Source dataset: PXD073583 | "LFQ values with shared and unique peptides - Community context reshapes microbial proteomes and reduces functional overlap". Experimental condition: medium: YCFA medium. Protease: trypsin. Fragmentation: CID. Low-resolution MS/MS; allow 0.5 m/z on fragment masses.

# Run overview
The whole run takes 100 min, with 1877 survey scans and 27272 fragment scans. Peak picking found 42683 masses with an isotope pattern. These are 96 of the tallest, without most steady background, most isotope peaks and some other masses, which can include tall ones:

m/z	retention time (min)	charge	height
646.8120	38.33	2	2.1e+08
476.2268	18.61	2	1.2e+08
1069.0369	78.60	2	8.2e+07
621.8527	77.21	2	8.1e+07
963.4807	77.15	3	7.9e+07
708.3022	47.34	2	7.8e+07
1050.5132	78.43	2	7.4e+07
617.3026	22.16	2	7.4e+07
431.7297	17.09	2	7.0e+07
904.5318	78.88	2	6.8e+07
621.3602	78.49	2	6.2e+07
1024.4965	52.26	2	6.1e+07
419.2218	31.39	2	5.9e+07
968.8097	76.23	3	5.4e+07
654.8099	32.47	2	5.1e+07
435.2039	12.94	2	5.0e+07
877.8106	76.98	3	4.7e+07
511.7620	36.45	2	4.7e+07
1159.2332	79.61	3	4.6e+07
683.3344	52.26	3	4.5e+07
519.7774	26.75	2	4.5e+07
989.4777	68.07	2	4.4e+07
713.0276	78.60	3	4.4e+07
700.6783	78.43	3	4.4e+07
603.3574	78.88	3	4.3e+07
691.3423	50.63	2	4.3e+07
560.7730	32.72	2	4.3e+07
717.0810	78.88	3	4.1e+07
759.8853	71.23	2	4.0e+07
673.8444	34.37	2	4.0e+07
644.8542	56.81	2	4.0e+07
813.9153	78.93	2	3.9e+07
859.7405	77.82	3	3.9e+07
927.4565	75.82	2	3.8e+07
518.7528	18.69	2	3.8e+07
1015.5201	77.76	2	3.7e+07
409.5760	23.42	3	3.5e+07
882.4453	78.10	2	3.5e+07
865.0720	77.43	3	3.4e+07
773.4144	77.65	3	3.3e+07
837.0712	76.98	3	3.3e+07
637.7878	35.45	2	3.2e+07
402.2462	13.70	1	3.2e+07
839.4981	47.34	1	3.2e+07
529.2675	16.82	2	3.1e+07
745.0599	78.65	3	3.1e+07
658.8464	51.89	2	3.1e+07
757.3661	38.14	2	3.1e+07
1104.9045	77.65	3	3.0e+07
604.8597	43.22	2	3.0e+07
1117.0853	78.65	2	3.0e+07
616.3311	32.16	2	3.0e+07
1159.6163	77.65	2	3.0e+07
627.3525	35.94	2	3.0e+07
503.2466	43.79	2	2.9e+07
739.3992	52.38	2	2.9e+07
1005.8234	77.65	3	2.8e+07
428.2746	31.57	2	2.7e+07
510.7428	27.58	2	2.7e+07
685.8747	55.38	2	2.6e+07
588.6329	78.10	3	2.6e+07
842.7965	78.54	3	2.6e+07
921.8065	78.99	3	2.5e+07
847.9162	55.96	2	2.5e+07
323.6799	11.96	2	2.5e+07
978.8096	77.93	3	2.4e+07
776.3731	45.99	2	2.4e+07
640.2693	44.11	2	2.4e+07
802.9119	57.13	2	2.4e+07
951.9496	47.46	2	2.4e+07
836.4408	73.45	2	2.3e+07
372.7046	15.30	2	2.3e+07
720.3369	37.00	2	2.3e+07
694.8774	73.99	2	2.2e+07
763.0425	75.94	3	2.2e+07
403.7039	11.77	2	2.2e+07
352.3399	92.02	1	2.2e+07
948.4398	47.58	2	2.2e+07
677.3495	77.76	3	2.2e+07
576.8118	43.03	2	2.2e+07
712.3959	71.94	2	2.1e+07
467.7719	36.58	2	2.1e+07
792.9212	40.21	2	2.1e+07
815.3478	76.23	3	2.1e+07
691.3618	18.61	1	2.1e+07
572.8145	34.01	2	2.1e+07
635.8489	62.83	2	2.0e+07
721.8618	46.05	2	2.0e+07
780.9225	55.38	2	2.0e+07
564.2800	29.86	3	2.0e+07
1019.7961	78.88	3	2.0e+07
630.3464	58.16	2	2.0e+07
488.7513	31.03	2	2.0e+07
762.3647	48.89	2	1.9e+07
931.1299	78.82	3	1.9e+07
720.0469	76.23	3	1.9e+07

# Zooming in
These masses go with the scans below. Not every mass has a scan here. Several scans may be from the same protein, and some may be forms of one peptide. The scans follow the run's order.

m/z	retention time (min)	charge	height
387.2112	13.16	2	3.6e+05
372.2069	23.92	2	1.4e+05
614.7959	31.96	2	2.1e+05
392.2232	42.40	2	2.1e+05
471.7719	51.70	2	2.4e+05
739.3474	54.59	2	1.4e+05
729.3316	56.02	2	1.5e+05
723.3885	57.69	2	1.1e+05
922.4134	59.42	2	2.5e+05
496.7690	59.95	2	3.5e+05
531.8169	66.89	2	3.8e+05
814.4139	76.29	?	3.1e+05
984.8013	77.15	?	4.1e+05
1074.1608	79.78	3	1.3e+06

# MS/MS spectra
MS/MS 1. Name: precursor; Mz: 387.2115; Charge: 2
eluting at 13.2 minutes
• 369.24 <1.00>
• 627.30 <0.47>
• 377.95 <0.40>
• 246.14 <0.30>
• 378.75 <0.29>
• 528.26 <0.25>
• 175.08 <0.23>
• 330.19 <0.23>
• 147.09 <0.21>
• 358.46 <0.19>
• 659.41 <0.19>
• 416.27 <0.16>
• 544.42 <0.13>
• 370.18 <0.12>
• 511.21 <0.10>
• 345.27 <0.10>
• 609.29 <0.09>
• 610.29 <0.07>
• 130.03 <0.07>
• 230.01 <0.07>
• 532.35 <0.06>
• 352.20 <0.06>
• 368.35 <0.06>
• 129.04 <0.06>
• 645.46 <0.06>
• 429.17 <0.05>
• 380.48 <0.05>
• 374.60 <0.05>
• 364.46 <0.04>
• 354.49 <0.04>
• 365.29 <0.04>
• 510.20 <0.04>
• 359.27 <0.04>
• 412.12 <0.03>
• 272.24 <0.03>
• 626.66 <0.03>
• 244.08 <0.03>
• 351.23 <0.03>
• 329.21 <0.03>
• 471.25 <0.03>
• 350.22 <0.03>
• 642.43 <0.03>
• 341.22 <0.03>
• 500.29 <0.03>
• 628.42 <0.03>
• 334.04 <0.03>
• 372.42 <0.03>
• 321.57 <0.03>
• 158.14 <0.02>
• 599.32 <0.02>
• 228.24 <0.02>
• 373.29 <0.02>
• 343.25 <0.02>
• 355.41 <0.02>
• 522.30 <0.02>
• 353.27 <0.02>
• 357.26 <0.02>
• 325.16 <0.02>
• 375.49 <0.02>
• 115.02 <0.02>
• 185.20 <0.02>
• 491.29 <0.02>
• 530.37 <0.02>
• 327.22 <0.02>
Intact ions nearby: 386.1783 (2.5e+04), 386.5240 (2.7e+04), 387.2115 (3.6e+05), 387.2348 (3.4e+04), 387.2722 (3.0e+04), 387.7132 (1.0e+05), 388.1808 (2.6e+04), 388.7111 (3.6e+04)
Best hit: GGDQAVVK (confident, 99%)
From: Cyclic-di-AMP phosphodiesterase (SAMN02745229_01397, A0A1M5XY76, Butyrivibrio fibrisolvens)
Peaks accounted for: {"115.02": "b2", "147.09": "y1", "228.24": "y2-H2O", "230.01": "b3", "246.14": "y2", "330.19": "y6++ or a4", "345.27": "y3", "377.95": "prec-H2O++", "412.12": "b5-NH3", "416.27": "y4", "429.17": "b5", "500.29": "a6", "510.20": "b6-H2O", "511.21": "b6-NH3", "528.26": "b6", "544.42": "y5", "599.32": "a7", "609.29": "b7-H2O", "627.30": "b7", "628.42": "b7 13C", "642.43": "y6-NH3", "659.41": "y6"}

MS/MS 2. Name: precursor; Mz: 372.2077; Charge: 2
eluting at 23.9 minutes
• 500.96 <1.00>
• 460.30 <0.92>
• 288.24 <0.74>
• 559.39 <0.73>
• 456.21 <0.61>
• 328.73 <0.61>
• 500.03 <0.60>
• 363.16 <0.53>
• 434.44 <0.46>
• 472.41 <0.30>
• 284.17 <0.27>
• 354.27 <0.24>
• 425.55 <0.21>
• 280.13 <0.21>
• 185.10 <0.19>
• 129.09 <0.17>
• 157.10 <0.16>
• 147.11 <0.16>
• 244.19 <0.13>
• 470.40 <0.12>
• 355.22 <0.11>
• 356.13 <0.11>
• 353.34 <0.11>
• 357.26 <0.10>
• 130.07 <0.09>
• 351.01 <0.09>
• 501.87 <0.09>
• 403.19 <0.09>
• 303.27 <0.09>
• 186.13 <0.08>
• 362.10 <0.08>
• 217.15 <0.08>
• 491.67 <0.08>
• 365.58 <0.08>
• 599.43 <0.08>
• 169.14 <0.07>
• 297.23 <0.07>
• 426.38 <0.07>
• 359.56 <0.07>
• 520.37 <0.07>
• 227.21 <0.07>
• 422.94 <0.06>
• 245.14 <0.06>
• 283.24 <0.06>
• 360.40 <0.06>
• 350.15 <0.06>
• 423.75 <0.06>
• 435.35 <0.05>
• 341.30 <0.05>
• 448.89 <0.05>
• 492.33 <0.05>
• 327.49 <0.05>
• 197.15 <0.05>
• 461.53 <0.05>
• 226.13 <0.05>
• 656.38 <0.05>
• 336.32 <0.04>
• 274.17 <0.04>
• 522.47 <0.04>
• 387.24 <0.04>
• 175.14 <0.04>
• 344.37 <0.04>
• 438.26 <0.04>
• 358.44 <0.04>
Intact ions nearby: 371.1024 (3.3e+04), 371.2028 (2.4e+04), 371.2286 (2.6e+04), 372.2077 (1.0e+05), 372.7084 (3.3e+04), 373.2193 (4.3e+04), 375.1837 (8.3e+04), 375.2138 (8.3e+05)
Best hit: SPVGDLR (fairly confident, 85%)
From: Carbamoyl-phosphate synthase large subunit (SAMN02745229_01268, A0A1M5X469, Butyrivibrio fibrisolvens)
Peaks accounted for: {"157.10": "a2 or y1-H2O", "175.14": "y1", "185.10": "b2", "280.13": "y5++", "284.17": "b3", "288.24": "y2", "328.73": "y6++", "341.30": "b4", "363.16": "prec-H2O++", "403.19": "y3", "438.26": "b5-H2O", "456.21": "b5", "460.30": "y4", "559.39": "y5", "656.38": "y6"}

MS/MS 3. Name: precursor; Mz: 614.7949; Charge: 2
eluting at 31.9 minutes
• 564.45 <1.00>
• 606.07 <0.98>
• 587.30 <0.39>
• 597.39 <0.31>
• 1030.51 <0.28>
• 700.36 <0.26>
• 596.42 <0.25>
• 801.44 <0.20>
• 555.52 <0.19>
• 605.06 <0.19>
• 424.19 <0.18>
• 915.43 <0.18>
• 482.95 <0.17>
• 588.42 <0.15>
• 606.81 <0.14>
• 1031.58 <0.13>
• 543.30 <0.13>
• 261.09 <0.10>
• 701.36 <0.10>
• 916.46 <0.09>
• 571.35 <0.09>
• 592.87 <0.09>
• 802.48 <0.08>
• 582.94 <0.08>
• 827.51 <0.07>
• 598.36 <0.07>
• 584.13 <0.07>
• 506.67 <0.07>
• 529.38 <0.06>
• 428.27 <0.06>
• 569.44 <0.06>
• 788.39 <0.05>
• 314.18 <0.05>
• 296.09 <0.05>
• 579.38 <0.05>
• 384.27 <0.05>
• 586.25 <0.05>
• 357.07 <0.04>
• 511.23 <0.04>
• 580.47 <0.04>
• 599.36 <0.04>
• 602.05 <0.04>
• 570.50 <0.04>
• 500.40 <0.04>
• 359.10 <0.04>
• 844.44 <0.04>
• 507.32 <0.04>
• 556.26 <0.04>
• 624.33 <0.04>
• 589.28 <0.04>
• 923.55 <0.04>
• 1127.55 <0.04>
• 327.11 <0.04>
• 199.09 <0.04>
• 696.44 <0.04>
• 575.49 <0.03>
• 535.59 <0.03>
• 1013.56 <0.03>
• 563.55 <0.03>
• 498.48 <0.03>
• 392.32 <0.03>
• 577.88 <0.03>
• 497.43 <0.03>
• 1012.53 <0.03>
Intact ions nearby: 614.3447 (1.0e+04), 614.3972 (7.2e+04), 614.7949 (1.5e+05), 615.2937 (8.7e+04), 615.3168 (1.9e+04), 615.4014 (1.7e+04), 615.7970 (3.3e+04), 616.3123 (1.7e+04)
Best hit: TPDNTIYYGGK (confident, 99%)
From: Cyclic-di-AMP phosphodiesterase (SAMN02745229_01397, A0A1M5XY76, Butyrivibrio fibrisolvens)
Peaks accounted for: {"199.09": "b2", "261.09": "y3", "296.09": "b3-H2O", "314.18": "b3", "424.19": "y4", "428.27": "b4", "511.23": "b5-H2O", "564.45": "y10++", "587.30": "y5", "588.42": "y5 13C", "606.07": "prec-H2O++", "624.33": "b6-H2O", "700.36": "y6", "701.36": "y6 13C", "788.39": "b7-NH3", "801.44": "y7", "802.48": "y7 13C", "915.43": "y8", "916.46": "y8 13C", "1012.53": "y9-H2O", "1030.51": "y9", "1031.58": "y9 13C", "1127.55": "y10"}

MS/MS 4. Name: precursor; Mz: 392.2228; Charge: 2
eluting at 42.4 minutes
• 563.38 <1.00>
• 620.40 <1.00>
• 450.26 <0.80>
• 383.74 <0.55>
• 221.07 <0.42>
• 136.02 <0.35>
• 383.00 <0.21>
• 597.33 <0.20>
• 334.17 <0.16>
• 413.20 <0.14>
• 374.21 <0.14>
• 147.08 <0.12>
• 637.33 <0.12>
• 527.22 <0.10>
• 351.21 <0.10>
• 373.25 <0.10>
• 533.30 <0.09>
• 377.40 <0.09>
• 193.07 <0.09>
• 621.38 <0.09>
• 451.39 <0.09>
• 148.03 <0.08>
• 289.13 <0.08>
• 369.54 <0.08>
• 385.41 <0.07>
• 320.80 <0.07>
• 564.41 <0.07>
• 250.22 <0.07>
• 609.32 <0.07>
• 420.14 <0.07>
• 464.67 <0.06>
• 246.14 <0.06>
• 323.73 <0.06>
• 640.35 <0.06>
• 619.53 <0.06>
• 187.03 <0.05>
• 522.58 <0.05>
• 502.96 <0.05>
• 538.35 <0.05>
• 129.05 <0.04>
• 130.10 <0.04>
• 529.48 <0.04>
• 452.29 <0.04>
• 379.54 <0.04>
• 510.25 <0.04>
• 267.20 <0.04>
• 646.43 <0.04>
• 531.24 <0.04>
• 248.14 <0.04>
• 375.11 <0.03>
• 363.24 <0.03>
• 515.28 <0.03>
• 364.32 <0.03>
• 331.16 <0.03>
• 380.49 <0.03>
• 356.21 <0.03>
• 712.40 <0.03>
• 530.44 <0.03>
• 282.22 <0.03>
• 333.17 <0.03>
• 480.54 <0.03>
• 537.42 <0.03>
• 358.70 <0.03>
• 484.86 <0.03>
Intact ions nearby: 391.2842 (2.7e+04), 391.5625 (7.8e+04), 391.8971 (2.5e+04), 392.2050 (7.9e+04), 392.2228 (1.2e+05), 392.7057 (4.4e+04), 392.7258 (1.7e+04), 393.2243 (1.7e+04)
Best hit: YGLGFVK (leaning, 80%)
From: Carbamoyl-phosphate synthase large subunit (SAMN02745229_01268, A0A1M5X469, Butyrivibrio fibrisolvens), if the peptide is right
Peaks accounted for: {"129.05": "y1-H2O", "147.08": "y1", "193.07": "a2", "221.07": "b2", "246.14": "y2", "334.17": "b3", "373.25": "b4-H2O", "450.26": "y4", "451.39": "y4 13C", "510.25": "a5", "538.35": "b5", "563.38": "y5", "564.41": "y5 13C", "609.32": "a6", "620.40": "y6", "621.38": "y6 13C", "637.33": "b6"}

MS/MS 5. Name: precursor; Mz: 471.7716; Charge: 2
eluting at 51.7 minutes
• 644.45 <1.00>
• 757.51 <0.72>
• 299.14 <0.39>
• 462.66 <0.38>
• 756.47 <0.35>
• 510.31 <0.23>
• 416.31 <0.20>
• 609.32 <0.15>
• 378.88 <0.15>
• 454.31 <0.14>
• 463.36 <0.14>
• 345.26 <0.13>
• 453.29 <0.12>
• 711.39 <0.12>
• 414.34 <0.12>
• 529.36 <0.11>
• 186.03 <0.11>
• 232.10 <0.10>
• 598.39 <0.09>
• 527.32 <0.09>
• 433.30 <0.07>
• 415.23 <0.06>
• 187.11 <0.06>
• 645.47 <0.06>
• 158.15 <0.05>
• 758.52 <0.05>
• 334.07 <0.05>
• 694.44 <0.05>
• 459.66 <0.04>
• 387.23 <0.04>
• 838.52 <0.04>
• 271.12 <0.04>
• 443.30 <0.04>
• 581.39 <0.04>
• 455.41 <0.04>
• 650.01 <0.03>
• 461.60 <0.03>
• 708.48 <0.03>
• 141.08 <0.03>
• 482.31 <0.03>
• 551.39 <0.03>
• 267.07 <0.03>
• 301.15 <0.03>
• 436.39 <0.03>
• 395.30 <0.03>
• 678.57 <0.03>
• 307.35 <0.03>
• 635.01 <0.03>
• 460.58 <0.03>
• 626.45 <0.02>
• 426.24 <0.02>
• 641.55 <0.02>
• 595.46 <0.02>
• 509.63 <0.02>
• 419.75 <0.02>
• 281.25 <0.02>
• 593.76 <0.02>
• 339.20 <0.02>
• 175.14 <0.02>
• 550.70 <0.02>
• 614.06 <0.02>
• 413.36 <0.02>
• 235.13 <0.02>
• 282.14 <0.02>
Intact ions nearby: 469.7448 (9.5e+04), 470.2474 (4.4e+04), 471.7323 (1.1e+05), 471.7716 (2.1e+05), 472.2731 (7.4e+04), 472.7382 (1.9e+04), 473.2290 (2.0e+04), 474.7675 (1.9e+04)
Best hit: NAIDLALGR (confident, 99%)
From: Cyclic-di-AMP phosphodiesterase (SAMN02745229_01397, A0A1M5XY76, Butyrivibrio fibrisolvens)
Peaks accounted for: {"175.14": "y1", "186.03": "b2", "232.10": "y2", "271.12": "a3", "281.25": "b3-H2O", "299.14": "b3", "345.26": "y3", "414.34": "b4", "416.31": "y4", "462.66": "prec-H2O++", "510.31": "b5-NH3", "527.32": "b5", "529.36": "y5", "581.39": "b6-NH3", "598.39": "b6", "626.45": "y6-H2O", "644.45": "y6", "645.47": "y6 13C", "694.44": "b7-NH3", "711.39": "b7", "757.51": "y7", "758.52": "y7 13C"}

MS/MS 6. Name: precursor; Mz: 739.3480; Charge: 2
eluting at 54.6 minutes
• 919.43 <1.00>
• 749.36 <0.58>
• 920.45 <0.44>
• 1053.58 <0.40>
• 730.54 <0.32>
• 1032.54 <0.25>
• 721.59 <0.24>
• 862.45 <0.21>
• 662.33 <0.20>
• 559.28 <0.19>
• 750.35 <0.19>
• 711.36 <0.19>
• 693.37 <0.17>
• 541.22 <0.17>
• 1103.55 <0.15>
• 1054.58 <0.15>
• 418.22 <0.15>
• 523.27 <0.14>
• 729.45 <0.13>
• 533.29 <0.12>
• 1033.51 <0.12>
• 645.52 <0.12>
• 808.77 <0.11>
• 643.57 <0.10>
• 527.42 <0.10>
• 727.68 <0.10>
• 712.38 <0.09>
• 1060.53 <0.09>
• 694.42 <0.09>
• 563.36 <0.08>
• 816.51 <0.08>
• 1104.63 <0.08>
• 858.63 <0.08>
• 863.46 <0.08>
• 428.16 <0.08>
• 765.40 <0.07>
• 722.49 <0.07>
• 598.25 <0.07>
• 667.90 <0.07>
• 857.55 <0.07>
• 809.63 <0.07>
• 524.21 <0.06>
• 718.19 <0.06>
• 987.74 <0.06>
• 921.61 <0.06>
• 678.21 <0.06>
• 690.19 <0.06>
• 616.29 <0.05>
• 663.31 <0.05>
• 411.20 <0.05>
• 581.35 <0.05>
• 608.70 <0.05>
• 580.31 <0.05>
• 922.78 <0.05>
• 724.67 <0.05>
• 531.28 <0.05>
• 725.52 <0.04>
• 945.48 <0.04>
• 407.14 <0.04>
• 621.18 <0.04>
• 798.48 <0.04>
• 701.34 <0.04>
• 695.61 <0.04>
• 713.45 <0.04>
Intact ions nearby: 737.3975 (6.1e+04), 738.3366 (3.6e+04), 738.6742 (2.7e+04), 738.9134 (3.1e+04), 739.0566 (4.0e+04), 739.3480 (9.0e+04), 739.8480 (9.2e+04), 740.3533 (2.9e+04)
Best hit: STGEALGLSEDWGR (confident, 99%)
From: Carbamoyl-phosphate synthase large subunit (SAMN02745229_01268, A0A1M5X469, Butyrivibrio fibrisolvens)
Peaks accounted for: {"418.22": "y3", "428.16": "b5-H2O", "531.28": "a6", "533.29": "y4", "541.22": "b6-H2O", "559.28": "b6", "598.25": "b7-H2O", "616.29": "b7", "645.52": "y12++", "662.33": "y5", "663.31": "y5 13C", "711.36": "b8-H2O", "712.38": "b8-H2O 13C", "729.45": "b8", "730.54": "prec-H2O++", "749.36": "y6", "750.35": "y6 13C", "798.48": "b9-H2O", "816.51": "b9", "862.45": "y7", "863.46": "y7 13C", "919.43": "y8", "920.45": "y8 13C", "945.48": "b10", "1032.54": "y9", "1033.51": "y9 13C", "1060.53": "b11", "1103.55": "y10", "1104.63": "y10 13C"}

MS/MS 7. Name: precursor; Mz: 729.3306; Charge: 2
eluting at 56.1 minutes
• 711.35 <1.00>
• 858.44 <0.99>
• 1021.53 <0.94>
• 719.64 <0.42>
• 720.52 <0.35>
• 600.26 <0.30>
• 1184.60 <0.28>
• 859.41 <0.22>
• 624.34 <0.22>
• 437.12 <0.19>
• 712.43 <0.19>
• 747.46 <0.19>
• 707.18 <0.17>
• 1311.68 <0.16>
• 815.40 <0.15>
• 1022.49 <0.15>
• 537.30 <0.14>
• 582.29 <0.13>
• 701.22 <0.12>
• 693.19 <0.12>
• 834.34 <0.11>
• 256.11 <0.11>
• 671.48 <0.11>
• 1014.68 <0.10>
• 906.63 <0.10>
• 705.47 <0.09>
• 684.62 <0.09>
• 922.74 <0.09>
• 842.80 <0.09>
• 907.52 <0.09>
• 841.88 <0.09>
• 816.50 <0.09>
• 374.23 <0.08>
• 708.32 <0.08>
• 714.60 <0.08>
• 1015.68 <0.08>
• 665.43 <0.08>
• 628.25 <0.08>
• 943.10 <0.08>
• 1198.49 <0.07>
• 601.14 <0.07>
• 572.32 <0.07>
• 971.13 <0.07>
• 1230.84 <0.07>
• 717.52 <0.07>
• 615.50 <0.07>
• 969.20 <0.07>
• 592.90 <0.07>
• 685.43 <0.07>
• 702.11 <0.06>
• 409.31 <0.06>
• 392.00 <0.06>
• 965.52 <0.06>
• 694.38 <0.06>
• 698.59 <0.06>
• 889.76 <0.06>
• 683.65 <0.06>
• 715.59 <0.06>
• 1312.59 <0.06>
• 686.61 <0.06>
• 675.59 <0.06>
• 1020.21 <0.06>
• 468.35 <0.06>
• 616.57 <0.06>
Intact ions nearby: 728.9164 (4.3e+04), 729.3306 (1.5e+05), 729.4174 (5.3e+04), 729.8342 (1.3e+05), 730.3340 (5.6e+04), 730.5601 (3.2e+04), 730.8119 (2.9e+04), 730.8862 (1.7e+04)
Best hit: DSAYYFSSYNIK (confident, 99%)
From: Carbamoyl-phosphate synthase large subunit (SAMN02745229_01268, A0A1M5X469, Butyrivibrio fibrisolvens)
Peaks accounted for: {"256.11": "b3-H2O", "374.23": "y3", "409.31": "a4", "437.12": "b4", "537.30": "y4", "572.32": "a5", "582.29": "b5-H2O", "592.90": "y9++", "600.26": "b5", "601.14": "b5 13C", "624.34": "y5", "628.25": "y10++", "711.35": "y6", "712.43": "y6 13C", "747.46": "b6", "834.34": "b7", "858.44": "y7", "859.41": "y7 13C", "1021.53": "y8", "1022.49": "y8 13C", "1184.60": "y9", "1198.49": "b10", "1311.68": "b11", "1312.59": "b11 13C"}

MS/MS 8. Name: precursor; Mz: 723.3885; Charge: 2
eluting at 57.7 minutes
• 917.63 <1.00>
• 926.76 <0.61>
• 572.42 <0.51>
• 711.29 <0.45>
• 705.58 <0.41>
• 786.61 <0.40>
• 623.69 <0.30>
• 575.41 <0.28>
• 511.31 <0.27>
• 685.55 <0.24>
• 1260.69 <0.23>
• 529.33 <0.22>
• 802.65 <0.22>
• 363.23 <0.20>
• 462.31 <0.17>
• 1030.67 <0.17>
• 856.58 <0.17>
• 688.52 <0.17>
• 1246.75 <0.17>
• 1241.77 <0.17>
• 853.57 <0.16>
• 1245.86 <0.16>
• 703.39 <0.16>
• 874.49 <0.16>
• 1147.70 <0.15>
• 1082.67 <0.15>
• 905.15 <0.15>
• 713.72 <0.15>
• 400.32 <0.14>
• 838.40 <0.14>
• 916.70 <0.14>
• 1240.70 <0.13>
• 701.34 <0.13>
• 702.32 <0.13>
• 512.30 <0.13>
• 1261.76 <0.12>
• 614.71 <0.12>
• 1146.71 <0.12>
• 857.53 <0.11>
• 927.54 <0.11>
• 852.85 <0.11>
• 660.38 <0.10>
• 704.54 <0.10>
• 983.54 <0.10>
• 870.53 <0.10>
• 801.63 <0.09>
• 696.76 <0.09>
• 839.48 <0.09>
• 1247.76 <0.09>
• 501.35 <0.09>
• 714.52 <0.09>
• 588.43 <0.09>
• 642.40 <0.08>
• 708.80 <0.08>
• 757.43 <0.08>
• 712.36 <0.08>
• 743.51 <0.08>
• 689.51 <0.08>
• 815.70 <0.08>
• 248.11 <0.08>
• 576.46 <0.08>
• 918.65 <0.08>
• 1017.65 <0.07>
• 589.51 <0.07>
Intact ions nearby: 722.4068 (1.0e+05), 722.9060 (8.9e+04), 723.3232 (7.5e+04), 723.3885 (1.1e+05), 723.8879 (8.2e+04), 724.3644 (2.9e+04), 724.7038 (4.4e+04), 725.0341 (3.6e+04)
Best hit: EATNIMTLPITGGK (fairly confident, 90%)
From: Carbamoyl-phosphate synthase large subunit (SAMN02745229_01268, A0A1M5X469, Butyrivibrio fibrisolvens)
Peaks accounted for: {"501.35": "a5", "511.31": "b5-H2O", "529.33": "b5", "572.42": "y6", "623.69": "y12++", "642.40": "b6-H2O", "660.38": "b6", "685.55": "y7", "743.51": "b7-H2O", "786.61": "y8", "856.58": "b8-H2O", "874.49": "b8", "917.63": "y9", "918.65": "y9 13C", "1030.67": "y10", "1245.86": "y12"}

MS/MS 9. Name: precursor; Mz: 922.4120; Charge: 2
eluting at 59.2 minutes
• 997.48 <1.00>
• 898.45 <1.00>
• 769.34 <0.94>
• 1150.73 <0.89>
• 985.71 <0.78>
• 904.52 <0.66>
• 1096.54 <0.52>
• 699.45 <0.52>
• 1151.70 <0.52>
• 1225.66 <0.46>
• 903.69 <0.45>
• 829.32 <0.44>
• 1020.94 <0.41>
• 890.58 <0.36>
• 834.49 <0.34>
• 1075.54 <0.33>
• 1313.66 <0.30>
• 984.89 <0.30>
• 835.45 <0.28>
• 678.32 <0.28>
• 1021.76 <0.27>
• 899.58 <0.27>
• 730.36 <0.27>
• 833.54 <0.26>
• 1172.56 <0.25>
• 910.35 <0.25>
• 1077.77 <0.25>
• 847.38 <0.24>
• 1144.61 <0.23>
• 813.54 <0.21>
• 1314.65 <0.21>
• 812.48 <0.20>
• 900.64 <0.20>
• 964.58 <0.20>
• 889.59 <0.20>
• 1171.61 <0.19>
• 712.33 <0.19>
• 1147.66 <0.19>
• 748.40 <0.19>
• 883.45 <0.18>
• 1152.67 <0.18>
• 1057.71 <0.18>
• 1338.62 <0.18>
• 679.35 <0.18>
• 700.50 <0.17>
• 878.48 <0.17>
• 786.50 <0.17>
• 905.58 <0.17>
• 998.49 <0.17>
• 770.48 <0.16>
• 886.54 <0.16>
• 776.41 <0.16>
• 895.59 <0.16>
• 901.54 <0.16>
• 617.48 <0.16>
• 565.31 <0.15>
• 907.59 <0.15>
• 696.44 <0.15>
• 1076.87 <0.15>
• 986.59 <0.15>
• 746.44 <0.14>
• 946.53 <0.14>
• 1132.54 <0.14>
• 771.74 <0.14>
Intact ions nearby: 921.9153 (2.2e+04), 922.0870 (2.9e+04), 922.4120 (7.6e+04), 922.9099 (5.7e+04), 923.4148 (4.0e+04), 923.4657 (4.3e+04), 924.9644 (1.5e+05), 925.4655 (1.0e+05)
Best hit: not identified

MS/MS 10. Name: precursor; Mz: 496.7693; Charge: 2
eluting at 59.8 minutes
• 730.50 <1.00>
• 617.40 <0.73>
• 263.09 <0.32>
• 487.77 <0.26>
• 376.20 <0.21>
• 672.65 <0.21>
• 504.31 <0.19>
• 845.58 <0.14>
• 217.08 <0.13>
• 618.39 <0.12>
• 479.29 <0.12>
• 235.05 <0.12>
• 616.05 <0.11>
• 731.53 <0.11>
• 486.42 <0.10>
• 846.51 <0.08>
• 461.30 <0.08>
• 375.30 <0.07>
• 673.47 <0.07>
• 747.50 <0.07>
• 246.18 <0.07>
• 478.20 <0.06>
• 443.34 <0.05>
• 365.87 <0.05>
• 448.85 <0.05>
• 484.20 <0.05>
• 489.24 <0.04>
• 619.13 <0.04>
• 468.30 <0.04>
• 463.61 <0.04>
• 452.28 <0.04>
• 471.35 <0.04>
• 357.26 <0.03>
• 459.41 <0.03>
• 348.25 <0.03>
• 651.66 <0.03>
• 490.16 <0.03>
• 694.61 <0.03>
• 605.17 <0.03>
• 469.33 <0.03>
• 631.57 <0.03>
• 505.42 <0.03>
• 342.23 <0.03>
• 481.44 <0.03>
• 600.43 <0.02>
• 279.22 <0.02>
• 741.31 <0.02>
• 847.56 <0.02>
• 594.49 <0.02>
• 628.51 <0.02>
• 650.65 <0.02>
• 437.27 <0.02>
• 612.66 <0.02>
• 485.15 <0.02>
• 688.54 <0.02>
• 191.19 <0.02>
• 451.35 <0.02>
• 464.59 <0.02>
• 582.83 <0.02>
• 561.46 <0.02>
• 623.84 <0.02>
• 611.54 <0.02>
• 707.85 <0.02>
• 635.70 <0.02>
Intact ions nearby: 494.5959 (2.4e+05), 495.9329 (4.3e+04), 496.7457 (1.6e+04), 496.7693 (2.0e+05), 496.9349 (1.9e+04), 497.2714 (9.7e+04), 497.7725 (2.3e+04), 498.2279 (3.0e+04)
Best hit: FDILEEVK (confident, 99%)
From: Cyclic-di-AMP phosphodiesterase (SAMN02745229_01397, A0A1M5XY76, Butyrivibrio fibrisolvens)
Peaks accounted for: {"235.05": "a2", "263.09": "b2", "348.25": "a3", "375.30": "y3", "376.20": "b3", "461.30": "a4", "471.35": "b4-H2O", "487.77": "prec-H2O++", "489.24": "b4", "504.31": "y4", "505.42": "y4 13C", "617.40": "y5", "618.39": "b5", "730.50": "y6", "731.53": "y6 13C", "747.50": "b6", "845.58": "y7", "846.51": "b7", "847.56": "b7 13C"}

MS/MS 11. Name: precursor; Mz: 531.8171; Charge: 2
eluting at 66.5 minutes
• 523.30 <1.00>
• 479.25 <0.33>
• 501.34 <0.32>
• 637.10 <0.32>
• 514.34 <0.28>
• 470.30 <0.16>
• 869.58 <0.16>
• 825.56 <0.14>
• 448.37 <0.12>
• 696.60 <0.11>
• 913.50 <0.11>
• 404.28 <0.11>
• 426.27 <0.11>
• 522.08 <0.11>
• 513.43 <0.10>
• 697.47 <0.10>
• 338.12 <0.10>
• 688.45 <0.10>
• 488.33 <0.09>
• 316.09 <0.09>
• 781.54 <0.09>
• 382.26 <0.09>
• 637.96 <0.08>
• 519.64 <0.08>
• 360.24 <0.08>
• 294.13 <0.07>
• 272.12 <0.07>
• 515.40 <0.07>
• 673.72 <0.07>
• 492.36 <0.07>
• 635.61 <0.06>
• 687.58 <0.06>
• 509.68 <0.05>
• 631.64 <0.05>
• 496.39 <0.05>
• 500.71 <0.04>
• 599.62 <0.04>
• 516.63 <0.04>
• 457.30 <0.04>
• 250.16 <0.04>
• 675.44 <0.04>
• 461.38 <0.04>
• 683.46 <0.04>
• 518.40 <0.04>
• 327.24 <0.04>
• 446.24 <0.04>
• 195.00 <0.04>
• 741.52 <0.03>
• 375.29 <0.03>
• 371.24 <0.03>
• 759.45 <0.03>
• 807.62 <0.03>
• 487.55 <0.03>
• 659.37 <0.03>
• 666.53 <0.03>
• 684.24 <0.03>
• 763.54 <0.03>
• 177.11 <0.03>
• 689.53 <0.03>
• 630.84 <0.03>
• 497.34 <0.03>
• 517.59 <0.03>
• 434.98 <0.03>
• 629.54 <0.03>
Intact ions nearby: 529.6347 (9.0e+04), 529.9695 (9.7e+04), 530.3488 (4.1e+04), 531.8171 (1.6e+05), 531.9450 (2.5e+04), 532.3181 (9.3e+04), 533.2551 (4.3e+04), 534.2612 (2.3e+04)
Best hit: no peptide assigned

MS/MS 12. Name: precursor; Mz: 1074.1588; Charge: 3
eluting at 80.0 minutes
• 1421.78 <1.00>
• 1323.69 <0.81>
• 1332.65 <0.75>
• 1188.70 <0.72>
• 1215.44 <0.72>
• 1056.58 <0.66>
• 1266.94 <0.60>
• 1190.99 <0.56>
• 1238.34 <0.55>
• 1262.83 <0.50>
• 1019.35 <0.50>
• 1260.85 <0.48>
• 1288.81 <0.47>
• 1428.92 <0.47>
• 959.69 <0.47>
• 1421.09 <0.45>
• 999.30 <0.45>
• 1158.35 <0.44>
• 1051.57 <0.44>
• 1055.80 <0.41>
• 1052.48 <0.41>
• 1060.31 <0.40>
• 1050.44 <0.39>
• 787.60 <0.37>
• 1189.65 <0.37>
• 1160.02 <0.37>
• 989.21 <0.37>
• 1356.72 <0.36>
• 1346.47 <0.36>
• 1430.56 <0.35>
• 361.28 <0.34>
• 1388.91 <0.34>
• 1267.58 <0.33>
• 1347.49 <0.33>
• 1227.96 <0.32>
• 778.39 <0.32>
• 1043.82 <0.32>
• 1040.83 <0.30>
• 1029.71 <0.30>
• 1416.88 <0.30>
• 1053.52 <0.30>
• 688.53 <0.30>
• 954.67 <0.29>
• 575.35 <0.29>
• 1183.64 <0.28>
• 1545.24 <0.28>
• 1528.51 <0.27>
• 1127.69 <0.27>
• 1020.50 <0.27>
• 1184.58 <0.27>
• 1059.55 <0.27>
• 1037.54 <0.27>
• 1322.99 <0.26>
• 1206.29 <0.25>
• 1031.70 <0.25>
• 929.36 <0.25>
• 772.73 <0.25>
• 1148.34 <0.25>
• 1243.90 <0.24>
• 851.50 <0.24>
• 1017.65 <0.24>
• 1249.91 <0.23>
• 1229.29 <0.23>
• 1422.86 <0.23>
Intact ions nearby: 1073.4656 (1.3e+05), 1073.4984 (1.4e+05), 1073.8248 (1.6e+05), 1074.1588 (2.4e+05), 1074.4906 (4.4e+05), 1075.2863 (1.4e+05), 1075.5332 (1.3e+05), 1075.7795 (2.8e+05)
Best hit: no peptide assigned

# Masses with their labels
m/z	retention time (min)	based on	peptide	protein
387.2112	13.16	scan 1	GGDQAVVK	Cyclic-di-AMP phosphodiesterase (A0A1M5XY76)
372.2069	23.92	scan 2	SPVGDLR	Carbamoyl-phosphate synthase large subunit (A0A1M5X469)
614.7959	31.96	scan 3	TPDNTIYYGGK	Cyclic-di-AMP phosphodiesterase (A0A1M5XY76)
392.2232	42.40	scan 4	YGLGFVK (uncertain)	Carbamoyl-phosphate synthase large subunit (A0A1M5X469), if the peptide is right
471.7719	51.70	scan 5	NAIDLALGR	Cyclic-di-AMP phosphodiesterase (A0A1M5XY76)
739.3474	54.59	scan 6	STGEALGLSEDWGR	Carbamoyl-phosphate synthase large subunit (A0A1M5X469)
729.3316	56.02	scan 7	DSAYYFSSYNIK	Carbamoyl-phosphate synthase large subunit (A0A1M5X469)
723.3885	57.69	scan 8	EATNIMTLPITGGK	Carbamoyl-phosphate synthase large subunit (A0A1M5X469)
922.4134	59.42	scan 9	unlabelled	-
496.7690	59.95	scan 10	FDILEEVK	Cyclic-di-AMP phosphodiesterase (A0A1M5XY76)
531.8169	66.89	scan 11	unlabelled	-
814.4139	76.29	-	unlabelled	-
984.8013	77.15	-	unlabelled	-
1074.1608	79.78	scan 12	unlabelled	-

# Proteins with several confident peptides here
- Scans 1, 3, 5 and 10: 4 peptides of Cyclic-di-AMP phosphodiesterase (SAMN02745229_01397, A0A1M5XY76, Butyrivibrio fibrisolvens). These scans cover residues 274-281 and 313-340 of its 685 residues.
- Scans 2, 6, 7 and 8: 4 peptides of Carbamoyl-phosphate synthase large subunit (SAMN02745229_01268, A0A1M5X469, Butyrivibrio fibrisolvens). These scans cover residues 532-543, 857-877 and 909-922 of its 1073 residues. Scan 4 may belong here too.